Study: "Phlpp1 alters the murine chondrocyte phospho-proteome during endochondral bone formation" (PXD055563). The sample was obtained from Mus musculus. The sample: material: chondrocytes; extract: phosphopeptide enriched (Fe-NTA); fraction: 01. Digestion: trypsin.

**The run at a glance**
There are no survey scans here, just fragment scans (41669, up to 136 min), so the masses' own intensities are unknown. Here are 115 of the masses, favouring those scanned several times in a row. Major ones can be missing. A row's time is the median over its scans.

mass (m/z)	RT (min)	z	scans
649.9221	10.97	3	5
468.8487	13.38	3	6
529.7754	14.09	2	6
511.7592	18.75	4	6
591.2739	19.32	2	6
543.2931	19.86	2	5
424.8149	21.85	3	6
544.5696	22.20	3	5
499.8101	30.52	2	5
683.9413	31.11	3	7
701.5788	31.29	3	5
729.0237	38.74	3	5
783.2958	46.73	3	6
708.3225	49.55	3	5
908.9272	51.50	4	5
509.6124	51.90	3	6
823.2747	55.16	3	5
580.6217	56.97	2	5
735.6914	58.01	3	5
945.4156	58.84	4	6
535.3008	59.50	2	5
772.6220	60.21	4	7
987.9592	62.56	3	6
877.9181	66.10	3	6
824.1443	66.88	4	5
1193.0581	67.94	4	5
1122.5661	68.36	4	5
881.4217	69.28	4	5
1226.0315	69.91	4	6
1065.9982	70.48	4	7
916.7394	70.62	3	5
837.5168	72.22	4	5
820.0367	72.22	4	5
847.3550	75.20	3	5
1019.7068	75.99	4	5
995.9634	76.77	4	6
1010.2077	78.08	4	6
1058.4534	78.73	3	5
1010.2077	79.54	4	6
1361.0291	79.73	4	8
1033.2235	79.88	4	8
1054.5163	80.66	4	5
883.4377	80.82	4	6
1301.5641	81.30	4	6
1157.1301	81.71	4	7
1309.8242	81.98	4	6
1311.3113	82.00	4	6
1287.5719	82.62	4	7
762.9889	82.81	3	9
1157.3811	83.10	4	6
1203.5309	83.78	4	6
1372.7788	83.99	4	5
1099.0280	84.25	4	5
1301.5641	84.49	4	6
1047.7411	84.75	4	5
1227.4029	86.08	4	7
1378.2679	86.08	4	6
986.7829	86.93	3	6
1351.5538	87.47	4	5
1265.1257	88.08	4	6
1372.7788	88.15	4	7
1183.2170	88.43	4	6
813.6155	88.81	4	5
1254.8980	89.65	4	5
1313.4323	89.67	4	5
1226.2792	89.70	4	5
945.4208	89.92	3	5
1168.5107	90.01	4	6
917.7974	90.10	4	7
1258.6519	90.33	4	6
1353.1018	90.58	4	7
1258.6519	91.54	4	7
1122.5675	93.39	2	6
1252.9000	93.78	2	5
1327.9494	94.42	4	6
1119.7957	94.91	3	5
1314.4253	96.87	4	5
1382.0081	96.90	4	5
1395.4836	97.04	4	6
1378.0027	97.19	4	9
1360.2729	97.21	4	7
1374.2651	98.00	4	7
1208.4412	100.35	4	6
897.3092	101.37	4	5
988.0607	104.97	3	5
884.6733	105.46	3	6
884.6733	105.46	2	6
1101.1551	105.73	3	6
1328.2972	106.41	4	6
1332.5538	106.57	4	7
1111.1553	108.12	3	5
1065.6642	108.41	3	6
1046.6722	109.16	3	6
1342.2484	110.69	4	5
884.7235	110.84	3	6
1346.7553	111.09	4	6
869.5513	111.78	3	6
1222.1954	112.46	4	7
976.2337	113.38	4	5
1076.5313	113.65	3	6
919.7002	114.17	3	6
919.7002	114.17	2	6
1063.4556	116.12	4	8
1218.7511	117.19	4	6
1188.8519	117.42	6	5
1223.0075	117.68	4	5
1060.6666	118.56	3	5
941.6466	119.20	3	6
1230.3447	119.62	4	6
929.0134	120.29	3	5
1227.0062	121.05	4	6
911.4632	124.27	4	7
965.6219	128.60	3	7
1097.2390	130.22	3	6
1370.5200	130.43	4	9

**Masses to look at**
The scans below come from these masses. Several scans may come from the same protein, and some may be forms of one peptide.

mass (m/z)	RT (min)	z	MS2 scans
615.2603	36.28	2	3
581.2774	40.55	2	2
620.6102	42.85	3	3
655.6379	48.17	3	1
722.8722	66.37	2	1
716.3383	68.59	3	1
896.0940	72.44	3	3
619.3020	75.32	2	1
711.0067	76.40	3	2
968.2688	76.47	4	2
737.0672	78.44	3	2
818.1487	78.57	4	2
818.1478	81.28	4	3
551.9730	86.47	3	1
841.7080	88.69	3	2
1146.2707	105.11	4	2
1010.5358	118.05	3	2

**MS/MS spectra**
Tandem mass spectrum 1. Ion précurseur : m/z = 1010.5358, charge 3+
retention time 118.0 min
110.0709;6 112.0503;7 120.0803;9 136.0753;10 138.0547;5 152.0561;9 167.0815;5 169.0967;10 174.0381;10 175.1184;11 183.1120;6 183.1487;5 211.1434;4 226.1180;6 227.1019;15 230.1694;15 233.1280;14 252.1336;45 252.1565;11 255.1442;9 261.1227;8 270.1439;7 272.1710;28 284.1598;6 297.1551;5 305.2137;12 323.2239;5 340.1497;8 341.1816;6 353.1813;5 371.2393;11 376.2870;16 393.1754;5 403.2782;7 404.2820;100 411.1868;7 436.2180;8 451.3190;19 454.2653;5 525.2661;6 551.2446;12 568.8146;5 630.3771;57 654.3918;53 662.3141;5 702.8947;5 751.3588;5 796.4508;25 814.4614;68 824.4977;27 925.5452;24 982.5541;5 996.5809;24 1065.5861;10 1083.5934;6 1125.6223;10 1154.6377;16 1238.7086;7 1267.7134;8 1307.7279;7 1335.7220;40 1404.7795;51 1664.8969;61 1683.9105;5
Best match: [+304.2071]-VPEPSPATALPYPS[+79.9663]LEATGLPSVVPR
Confidence in the match: 99%
Alternative assignments: none in contention
Source protein: Vacuolar protein sorting-associated protein 37B (Vps37b, Q8R0J7)
Labelled peaks: 136.08 = immonium Y; 169.10 = int. PA; 175.12 = y1; 183.15 = int. LP-CO; 211.14 = int. LP; 227.10 = int. PE; 233.13 = int. PY-CO; 252.13 = int. PAT-H2O; 255.14 = y2-NH3; 261.12 = int. PY; 270.14 = int. PAT; 272.17 = y2; 284.16 = int. PSV; 305.21 = tag ion; 341.18 = int. PATA; 353.18 = int. PSPA; 371.24 = y3; 376.29 = a1; 404.28 = b1; 411.19 = int. PEPS; 454.27 = int. PATAL; 525.27 = int. PSPATA; 630.38 = b3; 654.39 = y6; 702.89 = y14-H3PO4 2+; 796.45 = b5-H2O; 814.46 = b5; 824.50 = y8; 925.55 = y9; 982.55 = b7; 996.58 = y10; 1065.59 = b8-H2O; 1083.59 = b8; 1125.62 = y11; 1154.64 = b9; 1238.71 = y12; 1267.71 = b10; 1307.73 = y13-H3PO4; 1404.78 = y14-H3PO4; 1664.90 = y16-H3PO4

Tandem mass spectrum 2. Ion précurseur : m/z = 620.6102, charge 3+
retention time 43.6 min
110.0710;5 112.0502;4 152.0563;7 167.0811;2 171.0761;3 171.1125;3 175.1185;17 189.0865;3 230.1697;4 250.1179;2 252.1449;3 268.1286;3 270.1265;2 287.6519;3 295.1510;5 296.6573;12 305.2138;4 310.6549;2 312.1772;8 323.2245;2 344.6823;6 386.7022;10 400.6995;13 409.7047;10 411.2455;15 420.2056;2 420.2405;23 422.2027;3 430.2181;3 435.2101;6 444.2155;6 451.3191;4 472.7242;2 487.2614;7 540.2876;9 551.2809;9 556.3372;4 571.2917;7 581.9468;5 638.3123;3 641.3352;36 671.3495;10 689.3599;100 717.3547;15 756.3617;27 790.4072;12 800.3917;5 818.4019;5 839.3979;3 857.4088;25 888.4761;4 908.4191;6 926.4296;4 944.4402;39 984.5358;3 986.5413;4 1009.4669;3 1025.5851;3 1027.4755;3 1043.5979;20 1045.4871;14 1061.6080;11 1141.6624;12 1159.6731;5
Best match: [+304.2071]-DMS[+79.9663]PTSTDTEVHR
Confidence in the match: 90%
Alternative assignments: [+304.2071]-DMSPT[+79.9663]STDTEVHR, probability 5%
Source protein: AHNAK nucleoprotein 2 (Ahnak2, A0A7N9VR94)
Labelled peaks (top candidate): 110.07 = immonium H; 171.08 = int. TS-H2O; 175.12 = y1; 189.09 = int. TS; 295.15 = y2-NH3; 305.21 = tag ion; 312.18 = y2; 411.25 = y3; 420.21 = y7-H2O 2+; 420.24 = b1; 472.72 = y8 2+; 540.29 = y4; 551.28 = b2; 641.34 = y5; 717.35 = b4-H3PO4; 756.36 = y6; 818.40 = b5-H3PO4; 839.40 = y7-H2O; 857.41 = y7; 926.43 = y8-H2O; 944.44 = y8; 1027.48 = y9-H2O; 1045.49 = y9

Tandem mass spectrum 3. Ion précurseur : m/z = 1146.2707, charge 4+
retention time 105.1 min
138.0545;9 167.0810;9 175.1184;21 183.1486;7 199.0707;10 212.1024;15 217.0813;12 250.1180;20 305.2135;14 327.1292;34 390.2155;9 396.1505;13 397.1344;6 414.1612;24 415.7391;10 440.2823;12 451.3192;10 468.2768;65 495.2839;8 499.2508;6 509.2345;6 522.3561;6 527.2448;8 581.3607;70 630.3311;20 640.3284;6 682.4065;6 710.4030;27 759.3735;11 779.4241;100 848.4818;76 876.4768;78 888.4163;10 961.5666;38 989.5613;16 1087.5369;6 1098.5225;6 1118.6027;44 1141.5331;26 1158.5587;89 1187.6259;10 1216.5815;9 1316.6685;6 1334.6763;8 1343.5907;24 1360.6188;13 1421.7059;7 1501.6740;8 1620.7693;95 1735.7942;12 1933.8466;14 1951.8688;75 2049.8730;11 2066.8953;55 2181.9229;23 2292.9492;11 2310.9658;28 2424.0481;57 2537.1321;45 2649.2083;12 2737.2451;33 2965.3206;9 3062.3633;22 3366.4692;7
Best match: [+304.2071]-YIES[+79.9663]PLESESPNDSLILEDDSEDFISDNREENQNVR
Confidence in the match: 99%
Alternative assignments: none in contention
Source protein: M-phase phosphoprotein 8 (Mphosph8, Q3TYA6)
Labelled peaks: 175.12 = y1; 199.07 = int. ES-H2O; 212.10 = int. PN; 217.08 = int. ES; 305.21 = tag ion; 327.13 = int. PND; 414.16 = int. SPND; 440.28 = a1; 468.28 = b1; 527.24 = int. PNDSL; 581.36 = b2; 630.33 = y5; 640.33 = int. PNDSLI; 682.41 = a3; 710.40 = b3; 759.37 = y6; 779.42 = b4-H3PO4; 876.48 = b5-H3PO4; 888.42 = y7; 989.56 = b6-H3PO4; 1087.54 = b6; 1118.60 = b7-H3PO4; 1141.53 = y9-NH3; 1158.56 = y9; 1216.58 = b7; 1334.68 = b9-H3PO4; 1343.59 = y11-NH3; 1360.62 = y11; 1421.71 = b10-H3PO4; 1501.67 = b10-H2O; 1620.77 = y13; 1735.79 = y14; 1933.85 = y16-H2O; 1951.87 = y16; 2049.87 = y17-NH3; 2066.90 = y17; 2181.92 = y18; 2292.95 = y19-H2O; 2310.97 = y19; 2424.05 = y20; 2537.13 = y21; 2737.25 = y23; 3366.47 = y29

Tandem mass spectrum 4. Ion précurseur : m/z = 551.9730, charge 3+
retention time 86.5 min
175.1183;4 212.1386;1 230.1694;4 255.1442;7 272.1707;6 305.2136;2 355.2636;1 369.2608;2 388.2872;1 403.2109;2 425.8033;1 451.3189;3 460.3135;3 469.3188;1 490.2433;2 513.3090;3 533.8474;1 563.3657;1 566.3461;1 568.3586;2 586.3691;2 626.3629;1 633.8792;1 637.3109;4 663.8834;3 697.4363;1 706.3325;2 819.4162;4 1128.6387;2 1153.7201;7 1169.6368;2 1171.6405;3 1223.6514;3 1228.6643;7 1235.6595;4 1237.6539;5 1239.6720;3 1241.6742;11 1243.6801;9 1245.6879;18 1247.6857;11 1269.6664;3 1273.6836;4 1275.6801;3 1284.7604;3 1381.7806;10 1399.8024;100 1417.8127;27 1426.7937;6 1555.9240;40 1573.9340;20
Best match: [+304.2071]-K[+304.2071]LS[+79.9663]FSMPR
Confidence in the match: 90%
Alternative assignments: none in contention
Source protein: AHNAK nucleoprotein 2 (Ahnak2, A0A7N9VR94)
Labelled peaks: 175.12 = y1; 255.14 = y2-NH3; 272.17 = y2; 305.21 = tag ion; 369.26 = b1 2+; 403.21 = y3; 425.80 = b2 2+; 460.31 = b3-H3PO4 2+; 490.24 = y4; 533.85 = b4-H3PO4 2+; 637.31 = y5; 706.33 = y6-H3PO4; 819.42 = y7-H3PO4; 1153.72 = b5-H3PO4; 1284.76 = b6-H3PO4

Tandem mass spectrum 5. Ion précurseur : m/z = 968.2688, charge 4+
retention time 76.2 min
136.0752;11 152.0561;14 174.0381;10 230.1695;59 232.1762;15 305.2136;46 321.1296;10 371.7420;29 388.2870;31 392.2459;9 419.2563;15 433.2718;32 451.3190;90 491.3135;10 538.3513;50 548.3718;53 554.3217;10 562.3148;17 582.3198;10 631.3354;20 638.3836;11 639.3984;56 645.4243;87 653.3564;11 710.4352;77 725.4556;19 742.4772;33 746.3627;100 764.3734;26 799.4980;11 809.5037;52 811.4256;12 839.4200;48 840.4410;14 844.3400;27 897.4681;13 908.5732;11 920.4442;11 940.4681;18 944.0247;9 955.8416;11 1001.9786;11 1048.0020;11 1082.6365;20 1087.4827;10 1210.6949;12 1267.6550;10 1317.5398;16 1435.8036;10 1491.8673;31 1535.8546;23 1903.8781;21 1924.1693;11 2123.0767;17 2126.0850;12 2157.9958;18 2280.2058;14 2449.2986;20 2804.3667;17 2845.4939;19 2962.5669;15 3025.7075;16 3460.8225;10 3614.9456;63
Best match: [+304.2071]-QES[+79.9663]DPEDDDVK[+304.2071]K[+304.2071]PALQSSVVATSK[+304.2071]
Confidence in the match: 99%
Alternative assignments: none in contention
Source protein: Pinin (Pnn, O35691)
Labelled peaks: 305.21 = tag ion; 433.27 = b1; 451.32 = y1; 538.35 = y2; 562.31 = b2; 631.34 = b3-H3PO4; 639.40 = y3; 710.44 = y4; 746.36 = b4-H3PO4; 809.50 = y5; 844.34 = b4; 908.57 = y6; 1082.64 = y8; 1087.48 = b7-H3PO4; 1210.69 = y9; 1317.54 = b9-H3PO4; 1491.87 = y12; 1924.17 = y13; 2449.30 = b14-H3PO4

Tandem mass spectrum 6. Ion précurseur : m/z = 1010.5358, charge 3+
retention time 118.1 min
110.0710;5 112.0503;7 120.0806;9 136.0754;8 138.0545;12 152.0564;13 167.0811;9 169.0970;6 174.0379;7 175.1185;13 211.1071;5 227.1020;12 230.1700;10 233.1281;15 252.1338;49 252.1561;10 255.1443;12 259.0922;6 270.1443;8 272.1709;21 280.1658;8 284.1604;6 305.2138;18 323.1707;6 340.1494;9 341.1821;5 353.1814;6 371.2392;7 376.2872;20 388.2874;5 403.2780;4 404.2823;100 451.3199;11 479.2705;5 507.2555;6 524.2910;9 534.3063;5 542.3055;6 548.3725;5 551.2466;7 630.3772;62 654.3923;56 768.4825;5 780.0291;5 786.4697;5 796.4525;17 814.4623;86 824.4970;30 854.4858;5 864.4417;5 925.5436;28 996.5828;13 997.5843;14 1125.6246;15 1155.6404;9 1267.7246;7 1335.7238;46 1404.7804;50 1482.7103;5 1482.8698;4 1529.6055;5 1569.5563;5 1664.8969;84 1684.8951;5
The same precursor as scan 1 and at about the same time. Recurring here: that scan's y1, y2, y3, y6, y8, y9, y10 and y11.
Best match: [+304.2071]-VPEPSPATALPYPS[+79.9663]LEATGLPSVVPR
Confidence in the match: 98%
Alternative assignments: none in contention
Source protein: Vacuolar protein sorting-associated protein 37B (Vps37b, Q8R0J7)
Labelled peaks: 136.08 = immonium Y; 169.10 = int. PA; 175.12 = y1; 227.10 = int. PE; 252.13 = int. PAT-H2O; 255.14 = y2-NH3; 270.14 = int. PAT; 272.17 = y2; 284.16 = int. PSV; 305.21 = tag ion; 341.18 = int. PATA; 353.18 = int. PSPA; 371.24 = y3; 376.29 = a1; 404.28 = b1; 630.38 = b3; 654.39 = y6; 786.47 = a5; 796.45 = b5-H2O; 814.46 = b5; 824.50 = y8; 925.54 = y9; 996.58 = y10; 997.58 = y10 isotope; 1125.62 = y11; 1267.72 = b10; 1404.78 = y14-H3PO4; 1664.90 = y16-H3PO4

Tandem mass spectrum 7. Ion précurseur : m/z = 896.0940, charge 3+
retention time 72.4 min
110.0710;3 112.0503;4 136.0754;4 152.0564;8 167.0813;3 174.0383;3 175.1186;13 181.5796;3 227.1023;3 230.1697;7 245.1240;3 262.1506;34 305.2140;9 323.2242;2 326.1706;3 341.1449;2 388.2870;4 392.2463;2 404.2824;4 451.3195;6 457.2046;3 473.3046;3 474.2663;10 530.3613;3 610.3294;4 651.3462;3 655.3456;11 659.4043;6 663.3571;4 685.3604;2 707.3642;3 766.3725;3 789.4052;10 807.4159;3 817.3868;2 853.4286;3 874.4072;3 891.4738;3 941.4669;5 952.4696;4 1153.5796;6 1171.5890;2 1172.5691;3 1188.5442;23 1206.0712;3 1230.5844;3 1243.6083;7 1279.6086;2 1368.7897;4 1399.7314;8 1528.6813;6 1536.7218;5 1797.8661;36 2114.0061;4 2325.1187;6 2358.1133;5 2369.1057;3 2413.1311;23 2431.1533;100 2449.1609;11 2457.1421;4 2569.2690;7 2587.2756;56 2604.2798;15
Best match: [+304.2071]-SWESSSPVDRPELEAAS[+79.9663]PTTR
Confidence in the match: 90%
Alternative assignments: none in contention
Source protein: Zinc finger C3HC-type protein 1 (Zc3hc1, Q80YV2)
Labelled peaks: 175.12 = y1; 305.21 = tag ion; 392.25 = b1; 474.27 = y4; 655.35 = y12-H3PO4 2+; 685.36 = y7-H3PO4; 707.36 = b3; 941.47 = y18-H3PO4 2+; 952.47 = b14 2+; 1153.58 = y11-H3PO4; 1279.61 = b9

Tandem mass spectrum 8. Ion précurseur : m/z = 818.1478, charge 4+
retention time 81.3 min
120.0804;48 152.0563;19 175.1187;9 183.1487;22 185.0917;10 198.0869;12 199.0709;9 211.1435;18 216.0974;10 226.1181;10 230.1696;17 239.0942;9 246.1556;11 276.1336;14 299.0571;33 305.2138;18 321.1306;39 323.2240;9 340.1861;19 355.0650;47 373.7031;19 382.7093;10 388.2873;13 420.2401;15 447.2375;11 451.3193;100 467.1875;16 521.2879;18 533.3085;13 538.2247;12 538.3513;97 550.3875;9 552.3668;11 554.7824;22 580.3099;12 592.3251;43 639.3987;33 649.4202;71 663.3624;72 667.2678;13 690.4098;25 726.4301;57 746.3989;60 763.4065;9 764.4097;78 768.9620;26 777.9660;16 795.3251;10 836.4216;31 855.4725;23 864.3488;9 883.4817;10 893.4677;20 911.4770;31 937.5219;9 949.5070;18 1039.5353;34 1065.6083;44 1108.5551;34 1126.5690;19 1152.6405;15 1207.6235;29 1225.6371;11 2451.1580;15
Best match: [+304.2071]-DTAATFQSVDGS[+79.9663]PQAEQSPLESTSK[+304.2071]
Confidence in the match: 95%
Alternative assignments: none in contention
Source protein: Zinc finger C3HC-type protein 1 (Zc3hc1, Q80YV2)
Labelled peaks: 120.08 = immonium F; 183.15 = int. PL-CO; 185.09 = int. SP; 198.09 = int. QS-H2O; 211.14 = int. PL; 216.10 = int. QS; 226.12 = int. PQ; 276.13 = int. FQ; 305.21 = tag ion; 340.19 = int. PLE; 420.24 = b1; 451.32 = y1; 521.29 = b2; 533.31 = y7 2+; 538.35 = y2; 592.33 = b3; 639.40 = y3; 663.36 = b4; 726.43 = y4; 746.40 = b5-H2O; 764.41 = b5; 855.47 = y5; 883.48 = a6; 893.47 = b6-H2O; 911.48 = b6; 1039.54 = b7; 1065.61 = y7; 1108.56 = b8-H2O; 1126.57 = b8; 1152.64 = y8; 1207.62 = b9-H2O; 1225.64 = b9

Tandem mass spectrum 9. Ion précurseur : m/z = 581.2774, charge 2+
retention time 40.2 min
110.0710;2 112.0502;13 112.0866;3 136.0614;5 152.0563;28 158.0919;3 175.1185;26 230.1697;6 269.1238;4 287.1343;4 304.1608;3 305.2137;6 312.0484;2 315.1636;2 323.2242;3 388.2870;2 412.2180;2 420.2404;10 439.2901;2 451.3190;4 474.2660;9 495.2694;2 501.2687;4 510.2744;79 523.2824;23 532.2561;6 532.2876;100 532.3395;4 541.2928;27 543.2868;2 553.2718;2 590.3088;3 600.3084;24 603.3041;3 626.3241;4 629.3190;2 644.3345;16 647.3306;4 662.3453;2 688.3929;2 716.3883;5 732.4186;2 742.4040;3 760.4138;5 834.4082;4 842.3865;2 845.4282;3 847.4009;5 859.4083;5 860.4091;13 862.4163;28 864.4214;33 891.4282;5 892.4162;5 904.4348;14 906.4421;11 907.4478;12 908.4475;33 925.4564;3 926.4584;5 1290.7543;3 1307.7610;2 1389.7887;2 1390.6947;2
Best match: [+304.2071]-DTS[+79.9663]GLER
Confidence in the match: 85%
Alternative assignments: [+304.2071]-DT[+79.9663]SGLER, probability 10%
Source protein: Pinin (Pnn, O35691)
Labelled peaks (top candidate): 112.09 = immonium R-NH3; 158.09 = y1-NH3; 175.12 = y1; 287.13 = y2-NH3; 304.16 = y2; 305.21 = tag ion; 420.24 = b1; 474.27 = y4; 532.29 = parent-H3PO4 2+; 543.29 = y5-H3PO4; 590.31 = b3-H3PO4; 644.33 = y6-H3PO4; 647.33 = b4-H3PO4; 760.41 = b5-H3PO4

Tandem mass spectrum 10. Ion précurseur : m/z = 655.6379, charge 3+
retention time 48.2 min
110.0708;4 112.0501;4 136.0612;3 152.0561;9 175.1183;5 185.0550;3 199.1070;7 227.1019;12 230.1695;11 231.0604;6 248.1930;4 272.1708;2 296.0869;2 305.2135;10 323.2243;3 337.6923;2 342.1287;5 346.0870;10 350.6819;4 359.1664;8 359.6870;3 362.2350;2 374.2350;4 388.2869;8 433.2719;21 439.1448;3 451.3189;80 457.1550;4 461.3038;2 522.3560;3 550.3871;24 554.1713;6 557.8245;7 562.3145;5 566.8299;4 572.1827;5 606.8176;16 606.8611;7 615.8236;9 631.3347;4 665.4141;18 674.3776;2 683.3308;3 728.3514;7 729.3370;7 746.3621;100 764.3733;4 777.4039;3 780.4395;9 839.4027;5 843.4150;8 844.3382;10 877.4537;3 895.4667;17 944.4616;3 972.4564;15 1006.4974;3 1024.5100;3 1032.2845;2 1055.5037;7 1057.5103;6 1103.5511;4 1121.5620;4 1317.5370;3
Against scan 5, the neutral mass is about 1905.15 Da lighter. Recurring here: that scan's b1, b2, b4 and y1.
Best match: [+304.2071]-QES[+79.9663]DPEDDDVK[+304.2071]
Confidence in the match: 99%
Alternative assignments: none in contention
Source protein: Pinin (Pnn, O35691)
Labelled peaks: 199.11 = int. PE-CO; 227.10 = int. PE; 231.06 = int. DD; 305.21 = tag ion; 342.13 = int. DPE; 346.09 = int. DDD; 433.27 = b1; 451.32 = y1; 457.16 = int. DPED; 550.39 = y2; 562.31 = b2; 572.18 = int. PEDDD; 631.33 = b3-H3PO4; 665.41 = y3; 746.36 = b4-H3PO4; 780.44 = y4; 843.42 = b5-H3PO4; 844.34 = b4; 877.45 = y5-H2O; 895.47 = y5; 972.46 = b6-H3PO4; 1006.50 = y6-H2O; 1024.51 = y6; 1103.55 = y7-H2O; 1121.56 = y7; 1317.54 = b9-H3PO4

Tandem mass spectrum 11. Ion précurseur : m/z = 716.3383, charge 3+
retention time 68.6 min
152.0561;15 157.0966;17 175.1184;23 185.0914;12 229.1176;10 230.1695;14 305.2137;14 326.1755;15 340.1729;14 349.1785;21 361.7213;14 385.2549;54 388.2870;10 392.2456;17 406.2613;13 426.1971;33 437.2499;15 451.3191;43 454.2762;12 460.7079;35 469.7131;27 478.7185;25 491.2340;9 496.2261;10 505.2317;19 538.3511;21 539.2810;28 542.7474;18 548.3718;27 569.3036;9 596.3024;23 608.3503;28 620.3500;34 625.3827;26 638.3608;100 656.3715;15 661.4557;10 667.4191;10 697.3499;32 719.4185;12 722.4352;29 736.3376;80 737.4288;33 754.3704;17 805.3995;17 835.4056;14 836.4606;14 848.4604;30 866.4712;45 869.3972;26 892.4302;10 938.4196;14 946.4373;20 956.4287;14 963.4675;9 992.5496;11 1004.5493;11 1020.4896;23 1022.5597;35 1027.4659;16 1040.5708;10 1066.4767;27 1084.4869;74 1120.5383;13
Best match: [+304.2071]-SM[+15.9949]GTGDSAGVEVPSS[+79.9663]PLR
Confidence in the match: 98%
Alternative assignments: none in contention
Source protein: Zinc finger C3HC-type protein 1 (Zc3hc1, Q80YV2)
Labelled peaks: 157.10 = int. GV; 175.12 = y1; 185.09 = int. PS; 229.12 = int. VE; 305.21 = tag ion; 385.25 = y3; 392.25 = b1; 454.28 = y4-H3PO4; 539.28 = b2; 596.30 = b3; 638.36 = y6-H3PO4; 697.35 = b4; 736.34 = y6; 737.43 = y7-H3PO4; 754.37 = b5; 805.40 = b6-CH4SO; 835.41 = y7; 866.47 = y8-H3PO4; 869.40 = b6; 892.43 = b7-CH4SO; 938.42 = b7-H2O; 946.44 = y8-H2O; 956.43 = b7; 963.47 = b8-CH4SO; 1020.49 = b9-CH4SO; 1022.56 = y10-H3PO4; 1027.47 = b8; 1066.48 = b9-H2O; 1084.49 = b9; 1120.54 = y10

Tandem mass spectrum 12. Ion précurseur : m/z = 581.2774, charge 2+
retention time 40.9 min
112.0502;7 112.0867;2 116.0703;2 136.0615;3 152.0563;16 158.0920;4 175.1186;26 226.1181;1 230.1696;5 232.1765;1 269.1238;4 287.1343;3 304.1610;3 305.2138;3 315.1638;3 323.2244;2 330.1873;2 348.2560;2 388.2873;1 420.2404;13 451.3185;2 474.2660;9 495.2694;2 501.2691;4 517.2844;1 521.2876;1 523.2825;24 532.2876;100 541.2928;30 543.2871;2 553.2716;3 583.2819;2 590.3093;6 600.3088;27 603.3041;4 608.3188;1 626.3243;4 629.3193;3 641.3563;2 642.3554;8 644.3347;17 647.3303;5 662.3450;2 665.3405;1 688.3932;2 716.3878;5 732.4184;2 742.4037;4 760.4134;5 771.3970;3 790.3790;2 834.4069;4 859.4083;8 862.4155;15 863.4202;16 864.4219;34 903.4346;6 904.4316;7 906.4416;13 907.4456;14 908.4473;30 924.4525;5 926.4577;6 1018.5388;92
The same precursor as scan 9. Shared peaks include that scan's b1, y1, y2 and y4.
Best match: [+304.2071]-DTS[+79.9663]GLER
Confidence in the match: 99%
Alternative assignments: none in contention
Source protein: Pinin (Pnn, O35691)
Labelled peaks: 112.09 = immonium R-NH3; 158.09 = y1-NH3; 175.12 = y1; 287.13 = y2-NH3; 304.16 = y2; 305.21 = tag ion; 420.24 = b1; 474.27 = y4; 521.29 = b2; 532.29 = parent-H3PO4 2+; 543.29 = y5-H3PO4; 590.31 = b3-H3PO4; 644.33 = y6-H3PO4; 647.33 = b4-H3PO4; 760.41 = b5-H3PO4

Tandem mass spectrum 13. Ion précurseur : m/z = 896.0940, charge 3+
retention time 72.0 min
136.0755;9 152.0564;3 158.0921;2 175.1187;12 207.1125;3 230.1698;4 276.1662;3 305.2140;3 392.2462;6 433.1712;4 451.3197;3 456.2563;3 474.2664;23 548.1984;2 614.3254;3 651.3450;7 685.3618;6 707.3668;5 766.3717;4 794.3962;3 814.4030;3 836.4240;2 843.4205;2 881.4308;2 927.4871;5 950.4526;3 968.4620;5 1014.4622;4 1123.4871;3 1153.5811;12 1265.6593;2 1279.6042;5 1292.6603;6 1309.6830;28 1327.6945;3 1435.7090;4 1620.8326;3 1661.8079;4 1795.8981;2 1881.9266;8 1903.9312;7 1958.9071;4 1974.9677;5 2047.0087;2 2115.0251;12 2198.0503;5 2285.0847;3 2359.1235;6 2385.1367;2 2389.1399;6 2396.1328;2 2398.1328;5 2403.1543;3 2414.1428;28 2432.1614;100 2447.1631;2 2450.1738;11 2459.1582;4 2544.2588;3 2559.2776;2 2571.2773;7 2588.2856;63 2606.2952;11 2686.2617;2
Same precursor as scan 7 and at about the same time. Shared peaks include scan 7's b1, b3, b9, y1 and y4.
Best match: [+304.2071]-SWESSSPVDRPELEAAS[+79.9663]PTTR
Confidence in the match: 99%
Alternative assignments: none in contention
Source protein: Zinc finger C3HC-type protein 1 (Zc3hc1, Q80YV2)
Labelled peaks: 158.09 = y1-NH3; 175.12 = y1; 276.17 = y2; 305.21 = tag ion; 392.25 = b1; 456.26 = y4-H2O; 474.27 = y4; 614.33 = y6-H3PO4; 685.36 = y7-H3PO4; 707.37 = b3; 794.40 = b4; 814.40 = y8-H3PO4; 881.43 = b5; 927.49 = y9-H3PO4; 950.45 = b6-H2O; 968.46 = b6; 1153.58 = y11-H3PO4; 1279.60 = b9; 1309.68 = y12-H3PO4; 1435.71 = b10; 1620.83 = y15-H3PO4; 1661.81 = b12; 1881.93 = y18-H3PO4; 1903.93 = b14; 1974.97 = b15; 2115.03 = b17-H3PO4; 2686.26 = parent

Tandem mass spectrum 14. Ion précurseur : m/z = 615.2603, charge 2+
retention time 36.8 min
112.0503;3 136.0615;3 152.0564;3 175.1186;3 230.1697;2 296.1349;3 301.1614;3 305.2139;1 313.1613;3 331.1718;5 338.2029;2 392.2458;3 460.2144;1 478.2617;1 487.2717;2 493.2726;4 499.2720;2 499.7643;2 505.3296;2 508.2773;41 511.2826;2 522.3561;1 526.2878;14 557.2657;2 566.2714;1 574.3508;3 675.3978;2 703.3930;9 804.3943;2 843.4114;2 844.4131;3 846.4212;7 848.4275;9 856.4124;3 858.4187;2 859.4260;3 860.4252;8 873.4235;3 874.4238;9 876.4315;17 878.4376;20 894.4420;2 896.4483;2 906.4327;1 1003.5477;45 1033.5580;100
Best match: [+304.2071]-SIS[+79.9663]ES[+79.9663]SR
Confidence in the match: 45%
Alternative assignments: [+304.2071]-SIS[+79.9663]ESS[+79.9663]R, probability 45%
Source protein: Pinin (Pnn, O35691)
Labelled peaks (top candidate): 175.12 = y1; 305.21 = tag ion; 331.17 = y3-H3PO4; 392.25 = b1; 460.21 = y4-H3PO4; 505.33 = b2; 566.27 = parent-H3PO4 2+; 574.35 = b3-H3PO4; 703.39 = b4-H3PO4

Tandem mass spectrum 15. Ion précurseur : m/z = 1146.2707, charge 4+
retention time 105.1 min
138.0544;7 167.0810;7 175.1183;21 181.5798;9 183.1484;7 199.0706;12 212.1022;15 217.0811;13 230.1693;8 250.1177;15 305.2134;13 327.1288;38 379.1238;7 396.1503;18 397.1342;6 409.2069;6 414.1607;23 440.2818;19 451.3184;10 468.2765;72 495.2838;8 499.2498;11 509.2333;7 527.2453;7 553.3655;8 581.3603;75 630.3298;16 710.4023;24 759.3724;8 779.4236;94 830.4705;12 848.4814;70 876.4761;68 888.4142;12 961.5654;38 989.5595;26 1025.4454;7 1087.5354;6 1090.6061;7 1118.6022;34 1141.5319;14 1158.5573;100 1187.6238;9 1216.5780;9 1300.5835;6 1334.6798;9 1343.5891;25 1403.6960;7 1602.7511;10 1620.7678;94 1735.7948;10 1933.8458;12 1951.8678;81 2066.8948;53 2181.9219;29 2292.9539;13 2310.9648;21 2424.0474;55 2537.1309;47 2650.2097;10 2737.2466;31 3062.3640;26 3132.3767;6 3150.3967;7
The same precursor as scan 3 and at about the same time. The peaks in common include scan 3's y14, y16, y17, y18, y19, y20, y21 and y23.
Best match: [+304.2071]-YIES[+79.9663]PLESESPNDSLILEDDSEDFISDNREENQNVR
Confidence in the match: 99%
Alternative assignments: none in contention
Source protein: M-phase phosphoprotein 8 (Mphosph8, Q3TYA6)
Labelled peaks: 175.12 = y1; 199.07 = int. ES-H2O; 212.10 = int. PN; 217.08 = int. ES; 305.21 = tag ion; 327.13 = int. PND; 414.16 = int. SPND; 440.28 = a1; 468.28 = b1; 527.25 = int. PNDSL; 553.37 = a2; 581.36 = b2; 630.33 = y5; 710.40 = b3; 759.37 = y6; 779.42 = b4-H3PO4; 876.48 = b5-H3PO4; 888.41 = y7; 989.56 = b6-H3PO4; 1025.45 = y17-NH3 2+; 1087.54 = b6; 1118.60 = b7-H3PO4; 1141.53 = y9-NH3; 1158.56 = y9; 1216.58 = b7; 1334.68 = b9-H3PO4; 1343.59 = y11-NH3; 1602.75 = y13-H2O; 1620.77 = y13; 1735.79 = y14; 1933.85 = y16-H2O; 1951.87 = y16; 2066.89 = y17; 2181.92 = y18; 2292.95 = y19-H2O; 2310.96 = y19; 2424.05 = y20; 2537.13 = y21; 2650.21 = y22; 2737.25 = y23; 3132.38 = y27-H2O; 3150.40 = y27

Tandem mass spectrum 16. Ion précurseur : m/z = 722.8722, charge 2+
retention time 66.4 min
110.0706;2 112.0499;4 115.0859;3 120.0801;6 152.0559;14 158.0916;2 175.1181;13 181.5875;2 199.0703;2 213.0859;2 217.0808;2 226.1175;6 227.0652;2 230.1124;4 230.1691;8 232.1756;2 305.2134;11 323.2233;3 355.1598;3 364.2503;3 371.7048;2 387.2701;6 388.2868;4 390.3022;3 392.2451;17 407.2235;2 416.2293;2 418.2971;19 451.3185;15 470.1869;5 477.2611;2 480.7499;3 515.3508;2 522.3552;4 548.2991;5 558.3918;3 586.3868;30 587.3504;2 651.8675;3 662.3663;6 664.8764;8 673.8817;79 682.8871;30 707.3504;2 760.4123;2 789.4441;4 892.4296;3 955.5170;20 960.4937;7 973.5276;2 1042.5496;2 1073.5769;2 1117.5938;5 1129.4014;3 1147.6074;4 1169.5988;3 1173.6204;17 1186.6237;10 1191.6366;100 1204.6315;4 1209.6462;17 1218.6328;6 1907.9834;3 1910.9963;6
Best match: [+304.2071]-SPS[+79.9663]TTAELVR
Confidence in the match: 85%
Alternative assignments: [+304.2071]-S[+79.9663]PSTTAELVR, probability 10%
Source protein: AHNAK nucleoprotein 2 (Ahnak2, A0A7N9VR94)
Labelled peaks (top candidate): 158.09 = y1-NH3; 175.12 = y1; 305.21 = tag ion; 364.25 = a1; 387.27 = y3; 392.25 = b1; 587.35 = y5; 673.88 = parent-H3PO4 2+; 760.41 = b5-H3PO4; 789.44 = y7; 955.52 = y9-H3PO4; 960.49 = b7-H3PO4; 1073.58 = b8-H3PO4

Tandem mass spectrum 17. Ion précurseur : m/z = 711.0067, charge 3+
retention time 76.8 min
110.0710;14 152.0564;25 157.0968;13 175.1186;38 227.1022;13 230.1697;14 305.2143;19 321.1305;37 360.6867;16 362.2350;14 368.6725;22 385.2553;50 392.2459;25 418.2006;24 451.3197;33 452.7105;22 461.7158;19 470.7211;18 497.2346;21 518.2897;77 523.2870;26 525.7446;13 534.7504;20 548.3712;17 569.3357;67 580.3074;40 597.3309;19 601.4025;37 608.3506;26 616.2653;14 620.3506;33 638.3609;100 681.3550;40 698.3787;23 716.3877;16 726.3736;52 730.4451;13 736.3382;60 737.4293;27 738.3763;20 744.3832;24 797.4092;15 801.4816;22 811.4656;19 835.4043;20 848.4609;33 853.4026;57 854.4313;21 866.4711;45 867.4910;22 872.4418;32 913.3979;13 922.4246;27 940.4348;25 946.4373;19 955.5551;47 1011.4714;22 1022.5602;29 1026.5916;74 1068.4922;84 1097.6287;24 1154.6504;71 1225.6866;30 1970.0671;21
Relative to scan 11, this peptide measures about 15.99 Da lighter. The peaks in common include scan 11's b1, y1, y3, y6 and y7. Moved by the same mass: that scan's b2 to 523.29, b3 to 580.31, b4 to 681.36, b5 to 738.38, b6 to 853.40.
Best match: [+304.2071]-SMGTGDSAGVEVPSS[+79.9663]PLR
Confidence in the match: 90%
Alternative assignments: [+304.2071]-SMGTGDSAGVEVPS[+79.9663]SPLR, probability 10%
Source protein: Zinc finger C3HC-type protein 1 (Zc3hc1, Q80YV2)
Labelled peaks (top candidate): 157.10 = int. GV; 175.12 = y1; 305.21 = tag ion; 368.67 = y6 2+; 385.26 = y3; 392.25 = b1; 523.29 = b2; 580.31 = b3; 638.36 = y6-H3PO4; 681.36 = b4; 736.34 = y6; 737.43 = y7-H3PO4; 738.38 = b5; 835.40 = y7; 853.40 = b6; 866.47 = y8-H3PO4; 922.42 = b7-H2O; 940.43 = b7; 946.44 = y8-H2O; 1011.47 = b8; 1022.56 = y10-H3PO4; 1068.49 = b9

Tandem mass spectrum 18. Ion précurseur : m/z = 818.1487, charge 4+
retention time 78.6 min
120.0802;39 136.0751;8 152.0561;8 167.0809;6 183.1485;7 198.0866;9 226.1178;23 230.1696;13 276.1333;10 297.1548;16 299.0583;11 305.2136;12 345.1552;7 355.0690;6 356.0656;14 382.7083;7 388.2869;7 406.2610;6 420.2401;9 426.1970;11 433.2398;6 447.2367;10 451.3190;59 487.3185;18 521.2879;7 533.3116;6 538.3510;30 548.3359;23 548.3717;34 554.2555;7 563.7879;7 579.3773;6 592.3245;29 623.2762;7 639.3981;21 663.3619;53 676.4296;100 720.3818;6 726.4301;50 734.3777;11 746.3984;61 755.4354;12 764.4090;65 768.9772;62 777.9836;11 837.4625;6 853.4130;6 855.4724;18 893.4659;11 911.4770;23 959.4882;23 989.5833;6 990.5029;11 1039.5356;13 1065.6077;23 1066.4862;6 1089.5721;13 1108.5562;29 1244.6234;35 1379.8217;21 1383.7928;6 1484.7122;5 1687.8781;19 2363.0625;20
The same precursor as scan 8, but 3 min earlier. A modification may sit on another residue here, which would move the fragments between the two sites. The peaks in common include scan 8's b7, y1, y2, y3, y4, y5, y7 and y7 2+.
Best match: [+304.2071]-DTAATFQSVDGSPQAEQS[+79.9663]PLESTSK[+304.2071]
Confidence in the match: 90%
Alternative assignments: [+304.2071]-DTAATFQSVDGS[+79.9663]PQAEQSPLESTSK[+304.2071], probability 5%
Source protein: Zinc finger C3HC-type protein 1 (Zc3hc1, Q80YV2)
Labelled peaks (top candidate): 120.08 = immonium F; 226.12 = int. PQ; 276.13 = int. FQ; 297.15 = int. PQA; 305.21 = tag ion; 420.24 = b1; 426.20 = int. PQAE; 451.32 = y1; 521.29 = b2; 533.31 = y7 2+; 538.35 = y2; 554.26 = int. PQAEQ; 592.32 = b3; 639.40 = y3; 663.36 = b4; 726.43 = y4; 746.40 = b5-H2O; 764.41 = b5; 837.46 = y5-H2O; 855.47 = y5; 893.47 = b6-H2O; 911.48 = b6; 1039.54 = b7; 1065.61 = y7; 1108.56 = b8-H2O; 1484.71 = b12; 1687.88 = y13-H3PO4

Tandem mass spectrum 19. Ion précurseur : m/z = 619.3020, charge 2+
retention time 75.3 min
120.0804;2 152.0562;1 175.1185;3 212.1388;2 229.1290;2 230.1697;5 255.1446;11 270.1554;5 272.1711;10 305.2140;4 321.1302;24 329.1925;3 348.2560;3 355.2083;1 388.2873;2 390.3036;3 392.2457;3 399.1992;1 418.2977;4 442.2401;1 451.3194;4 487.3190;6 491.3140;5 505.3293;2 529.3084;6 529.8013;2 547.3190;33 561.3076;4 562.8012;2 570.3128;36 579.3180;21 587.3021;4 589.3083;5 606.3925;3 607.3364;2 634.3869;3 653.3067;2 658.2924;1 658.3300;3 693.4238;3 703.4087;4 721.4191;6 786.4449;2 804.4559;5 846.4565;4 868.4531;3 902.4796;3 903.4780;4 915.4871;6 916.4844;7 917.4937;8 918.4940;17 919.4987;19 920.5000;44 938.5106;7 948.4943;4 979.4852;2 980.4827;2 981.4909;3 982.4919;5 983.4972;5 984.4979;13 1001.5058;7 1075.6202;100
Best match: [+304.2071]-LS[+79.9663]FSM[+15.9949]PR
Confidence in the match: 85%
Alternative assignments: [+304.2071]-LSFS[+79.9663]M[+15.9949]PR, probability 15%
Source protein: AHNAK nucleoprotein 2 (Ahnak2, A0A7N9VR94)
Labelled peaks (top candidate): 120.08 = immonium F; 175.12 = y1; 255.14 = y2-NH3; 272.17 = y2; 305.21 = tag ion; 355.21 = y3-CH4SO; 390.30 = a1; 418.30 = b1; 442.24 = y4-CH4SO; 487.32 = b2-H3PO4; 570.31 = parent-H3PO4 2+; 587.30 = parent-CH4SO 2+; 589.31 = y5-CH4SO; 634.39 = b3-H3PO4; 653.31 = y5; 721.42 = b4-H3PO4; 868.45 = b5-H3PO4

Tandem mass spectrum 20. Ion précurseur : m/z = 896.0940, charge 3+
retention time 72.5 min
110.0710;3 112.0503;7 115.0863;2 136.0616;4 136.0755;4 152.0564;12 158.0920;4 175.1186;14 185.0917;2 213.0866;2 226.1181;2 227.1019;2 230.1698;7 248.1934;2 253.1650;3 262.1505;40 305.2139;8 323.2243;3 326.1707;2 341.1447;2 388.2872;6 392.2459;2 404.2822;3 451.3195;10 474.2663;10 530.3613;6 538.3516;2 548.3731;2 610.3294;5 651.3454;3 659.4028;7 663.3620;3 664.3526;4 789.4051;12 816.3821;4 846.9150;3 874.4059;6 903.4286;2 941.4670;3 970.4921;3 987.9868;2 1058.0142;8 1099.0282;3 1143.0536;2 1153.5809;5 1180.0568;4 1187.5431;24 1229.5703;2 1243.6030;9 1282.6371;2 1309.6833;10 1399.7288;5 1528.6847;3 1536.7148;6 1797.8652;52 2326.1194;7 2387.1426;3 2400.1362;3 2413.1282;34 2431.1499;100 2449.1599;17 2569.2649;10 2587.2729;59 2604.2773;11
The same precursor as scan 7 and at about the same time. Recurring here: that scan's b1, y1 and y4.
Best match: [+304.2071]-SWESSSPVDRPELEAAS[+79.9663]PTTR
Confidence in the match: 85%
Alternative assignments: none in contention
Source protein: Zinc finger C3HC-type protein 1 (Zc3hc1, Q80YV2)
Labelled peaks: 158.09 = y1-NH3; 175.12 = y1; 305.21 = tag ion; 392.25 = b1; 474.27 = y4; 903.43 = y16 2+; 941.47 = y18-H3PO4 2+; 987.99 = b15 2+; 1058.01 = b17-H3PO4 2+; 1099.03 = y20-H3PO4 2+; 1153.58 = y11-H3PO4; 1309.68 = y12-H3PO4

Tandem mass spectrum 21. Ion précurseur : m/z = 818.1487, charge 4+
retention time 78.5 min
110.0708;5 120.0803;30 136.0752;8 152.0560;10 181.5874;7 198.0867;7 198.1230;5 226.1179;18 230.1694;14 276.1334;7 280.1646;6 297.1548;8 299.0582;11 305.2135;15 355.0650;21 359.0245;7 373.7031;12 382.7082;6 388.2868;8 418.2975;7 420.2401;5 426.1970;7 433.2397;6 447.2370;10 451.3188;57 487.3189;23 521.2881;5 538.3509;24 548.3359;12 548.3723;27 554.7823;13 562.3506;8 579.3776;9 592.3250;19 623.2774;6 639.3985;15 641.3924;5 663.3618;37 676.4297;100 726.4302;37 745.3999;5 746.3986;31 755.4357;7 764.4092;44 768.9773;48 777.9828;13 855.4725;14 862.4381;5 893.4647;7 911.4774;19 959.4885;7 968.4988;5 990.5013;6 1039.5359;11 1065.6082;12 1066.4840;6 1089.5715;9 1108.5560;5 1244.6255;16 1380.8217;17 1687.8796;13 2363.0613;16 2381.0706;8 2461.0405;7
Same precursor as scan 18 and at about the same time. A modification may sit on another residue here, which would move the fragments between the two sites. Recurring here: that scan's b6, b7, y1, y2, y3, y4, y5 and y7.
Best match: [+304.2071]-DTAATFQS[+79.9663]VDGSPQAEQSPLESTSK[+304.2071]
Confidence in the match: 55%
Alternative assignments: [+304.2071]-DTAATFQSVDGSPQAEQS[+79.9663]PLESTSK[+304.2071], probability 25%; [+304.2071]-DTAATFQSVDGS[+79.9663]PQAEQSPLESTSK[+304.2071], probability 15%
Source protein: Zinc finger C3HC-type protein 1 (Zc3hc1, Q80YV2)
Labelled peaks (top candidate): 120.08 = immonium F; 297.15 = int. PQA; 305.21 = tag ion; 420.24 = b1; 426.20 = int. PQAE; 451.32 = y1; 521.29 = b2; 538.35 = y2; 592.33 = b3; 639.40 = y3; 663.36 = b4; 726.43 = y4; 746.40 = b5-H2O; 764.41 = b5; 855.47 = y5; 893.46 = b6-H2O; 911.48 = b6; 1039.54 = b7; 1065.61 = y7; 1108.56 = b8-H3PO4; 1687.88 = y13-H2O

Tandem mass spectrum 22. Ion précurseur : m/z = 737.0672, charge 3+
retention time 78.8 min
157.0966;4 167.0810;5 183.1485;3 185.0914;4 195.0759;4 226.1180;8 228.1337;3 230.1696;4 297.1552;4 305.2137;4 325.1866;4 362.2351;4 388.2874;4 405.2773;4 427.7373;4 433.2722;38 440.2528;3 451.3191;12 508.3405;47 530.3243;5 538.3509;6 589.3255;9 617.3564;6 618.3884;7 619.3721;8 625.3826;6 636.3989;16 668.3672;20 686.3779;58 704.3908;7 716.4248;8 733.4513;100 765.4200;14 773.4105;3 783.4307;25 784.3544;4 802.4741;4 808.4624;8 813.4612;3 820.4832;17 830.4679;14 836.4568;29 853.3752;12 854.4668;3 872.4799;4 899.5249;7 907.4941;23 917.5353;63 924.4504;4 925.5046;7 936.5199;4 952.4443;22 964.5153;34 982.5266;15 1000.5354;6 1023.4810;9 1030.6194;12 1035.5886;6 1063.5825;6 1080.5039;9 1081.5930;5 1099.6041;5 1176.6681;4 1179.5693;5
Best match: [+304.2071]-GAPSS[+79.9663]PAAGVLPSPQGK[+304.2071]
Confidence in the match: 98%
Alternative assignments: none in contention
Source protein: Nucleoporin NUP188 (Nup188, Q6ZQH8)
Labelled peaks: 157.10 = int. GV; 167.08 = int. PS-H2O; 185.09 = int. PS; 226.12 = int. PQ; 228.13 = int. AGV; 297.16 = int. PAAG; 305.21 = tag ion; 362.24 = b1; 405.28 = a2; 433.27 = b2; 451.32 = y1; 508.34 = y2; 530.32 = b3; 617.36 = b4; 618.39 = y3-H2O; 619.37 = y3-NH3; 636.40 = y3; 686.38 = b5-H3PO4; 716.42 = y4-NH3; 733.45 = y4; 783.43 = b6-H3PO4; 784.35 = b5; 802.47 = y5-H2O; 820.48 = y5; 854.47 = b7-H3PO4; 899.52 = y6-H2O; 917.54 = y6; 924.45 = a7; 925.50 = b8-H3PO4; 952.44 = b7; 982.53 = b9-H3PO4; 1023.48 = b8; 1030.62 = y7; 1080.50 = b9; 1081.59 = b10-H3PO4; 1179.57 = b10

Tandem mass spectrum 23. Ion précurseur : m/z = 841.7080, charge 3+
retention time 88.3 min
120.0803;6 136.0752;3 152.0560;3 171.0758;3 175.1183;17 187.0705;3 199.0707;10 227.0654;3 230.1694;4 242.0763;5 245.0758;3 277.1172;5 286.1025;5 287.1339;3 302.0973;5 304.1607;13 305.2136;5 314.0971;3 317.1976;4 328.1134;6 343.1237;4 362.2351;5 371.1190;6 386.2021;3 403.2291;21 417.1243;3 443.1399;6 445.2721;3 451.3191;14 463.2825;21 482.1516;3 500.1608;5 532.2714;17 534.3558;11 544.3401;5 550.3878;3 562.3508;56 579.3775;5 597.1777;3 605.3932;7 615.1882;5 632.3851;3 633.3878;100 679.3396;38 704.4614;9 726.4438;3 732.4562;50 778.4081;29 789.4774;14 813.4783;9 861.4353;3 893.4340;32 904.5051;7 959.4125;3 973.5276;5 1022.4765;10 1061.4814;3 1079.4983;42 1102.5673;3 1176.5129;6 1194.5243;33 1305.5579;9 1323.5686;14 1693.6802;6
Best match: [+304.2071]-GTVAVGDS[+79.9663]EEDGEDVFEVER
Confidence in the match: 99%
Alternative assignments: none in contention
Source protein: M-phase phosphoprotein 8 (Mphosph8, Q3TYA6)
Labelled peaks: 120.08 = immonium F; 175.12 = y1; 187.07 = int. GE; 227.07 = int. ED-H2O; 245.08 = int. ED; 277.12 = int. FE; 287.13 = y2-NH3; 302.10 = int. EDG; 304.16 = y2; 305.21 = tag ion; 362.24 = b1; 386.20 = y3-NH3; 403.23 = y3; 417.12 = int. DGED; 445.27 = b2-H2O; 463.28 = b2; 532.27 = y4; 534.36 = a3; 544.34 = b3-H2O; 562.35 = b3; 605.39 = a4; 633.39 = b4; 679.34 = y5; 704.46 = a5; 732.46 = b5; 778.41 = y6; 789.48 = b6; 893.43 = y7; 904.51 = b7; 973.53 = b8-H3PO4; 1022.48 = y8; 1061.48 = y9-H2O; 1079.50 = y9; 1102.57 = b9-H3PO4; 1176.51 = y10-H2O; 1194.52 = y10; 1305.56 = y11-H2O; 1323.57 = y11; 1693.68 = y15-H3PO4

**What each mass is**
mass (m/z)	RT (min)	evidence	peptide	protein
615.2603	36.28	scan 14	[+304.2071]-SIS[+79.9663]ES[+79.9663]SR (site uncertain)	Pnn
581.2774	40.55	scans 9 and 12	[+304.2071]-DTS[+79.9663]GLER	Pnn
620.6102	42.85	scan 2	[+304.2071]-DMS[+79.9663]PTSTDTEVHR (site uncertain)	Ahnak2
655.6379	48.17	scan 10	[+304.2071]-QES[+79.9663]DPEDDDVK[+304.2071]	Pnn
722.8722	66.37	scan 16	[+304.2071]-SPS[+79.9663]TTAELVR (site uncertain)	Ahnak2
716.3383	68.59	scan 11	[+304.2071]-SM[+15.9949]GTGDSAGVEVPSS[+79.9663]PLR	Zc3hc1
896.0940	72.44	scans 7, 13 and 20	[+304.2071]-SWESSSPVDRPELEAAS[+79.9663]PTTR	Zc3hc1
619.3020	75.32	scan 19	[+304.2071]-LS[+79.9663]FSM[+15.9949]PR (site uncertain)	Ahnak2
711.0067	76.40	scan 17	[+304.2071]-SMGTGDSAGVEVPSS[+79.9663]PLR (site uncertain)	Zc3hc1
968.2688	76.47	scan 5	[+304.2071]-QES[+79.9663]DPEDDDVK[+304.2071]K[+304.2071]PALQSSVVATSK[+304.2071]	Pnn
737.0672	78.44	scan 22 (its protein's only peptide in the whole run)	[+304.2071]-GAPSS[+79.9663]PAAGVLPSPQGK[+304.2071]	Nup188 (rests on one peptide)
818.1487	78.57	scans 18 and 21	[+304.2071]-DTAATFQSVDGSPQAEQS[+79.9663]PLESTSK[+304.2071] (site uncertain)	Zc3hc1
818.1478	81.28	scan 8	[+304.2071]-DTAATFQSVDGS[+79.9663]PQAEQSPLESTSK[+304.2071]	Zc3hc1
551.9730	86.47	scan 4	[+304.2071]-K[+304.2071]LS[+79.9663]FSMPR	Ahnak2
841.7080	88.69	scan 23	[+304.2071]-GTVAVGDS[+79.9663]EEDGEDVFEVER	Mphosph8
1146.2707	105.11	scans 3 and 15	[+304.2071]-YIES[+79.9663]PLESESPNDSLILEDDSEDFISDNREENQNVR	Mphosph8
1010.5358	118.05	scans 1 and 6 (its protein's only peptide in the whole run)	[+304.2071]-VPEPSPATALPYPS[+79.9663]LEATGLPSVVPR	Vps37b (rests on one peptide)

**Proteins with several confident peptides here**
- Scans 2, 4, 16 and 19: 4 peptides of AHNAK nucleoprotein 2 (Ahnak2, A0A7N9VR94). These scans cover residues 284-296, 2764-2771 and 2832-2841 of its 3501 residues.
- Scans 3, 15 and 23: 2 peptides of M-phase phosphoprotein 8 (Mphosph8, Q3TYA6). These scans cover residues 44-63 and 258-293 of its 858 residues.
- Scans 5, 9, 10, 12 and 14: 4 peptides of Pinin (Pnn, O35691). These scans cover residues 98-121, 664-670 and 698-704 of its 725 residues.
- Scans 7, 8, 11, 13, 17, 18, 20 and 21: 3 peptides of Zinc finger C3HC-type protein 1 (Zc3hc1, Q80YV2). These scans cover residues 51-75, 353-373 and 380-397 of its 501 residues.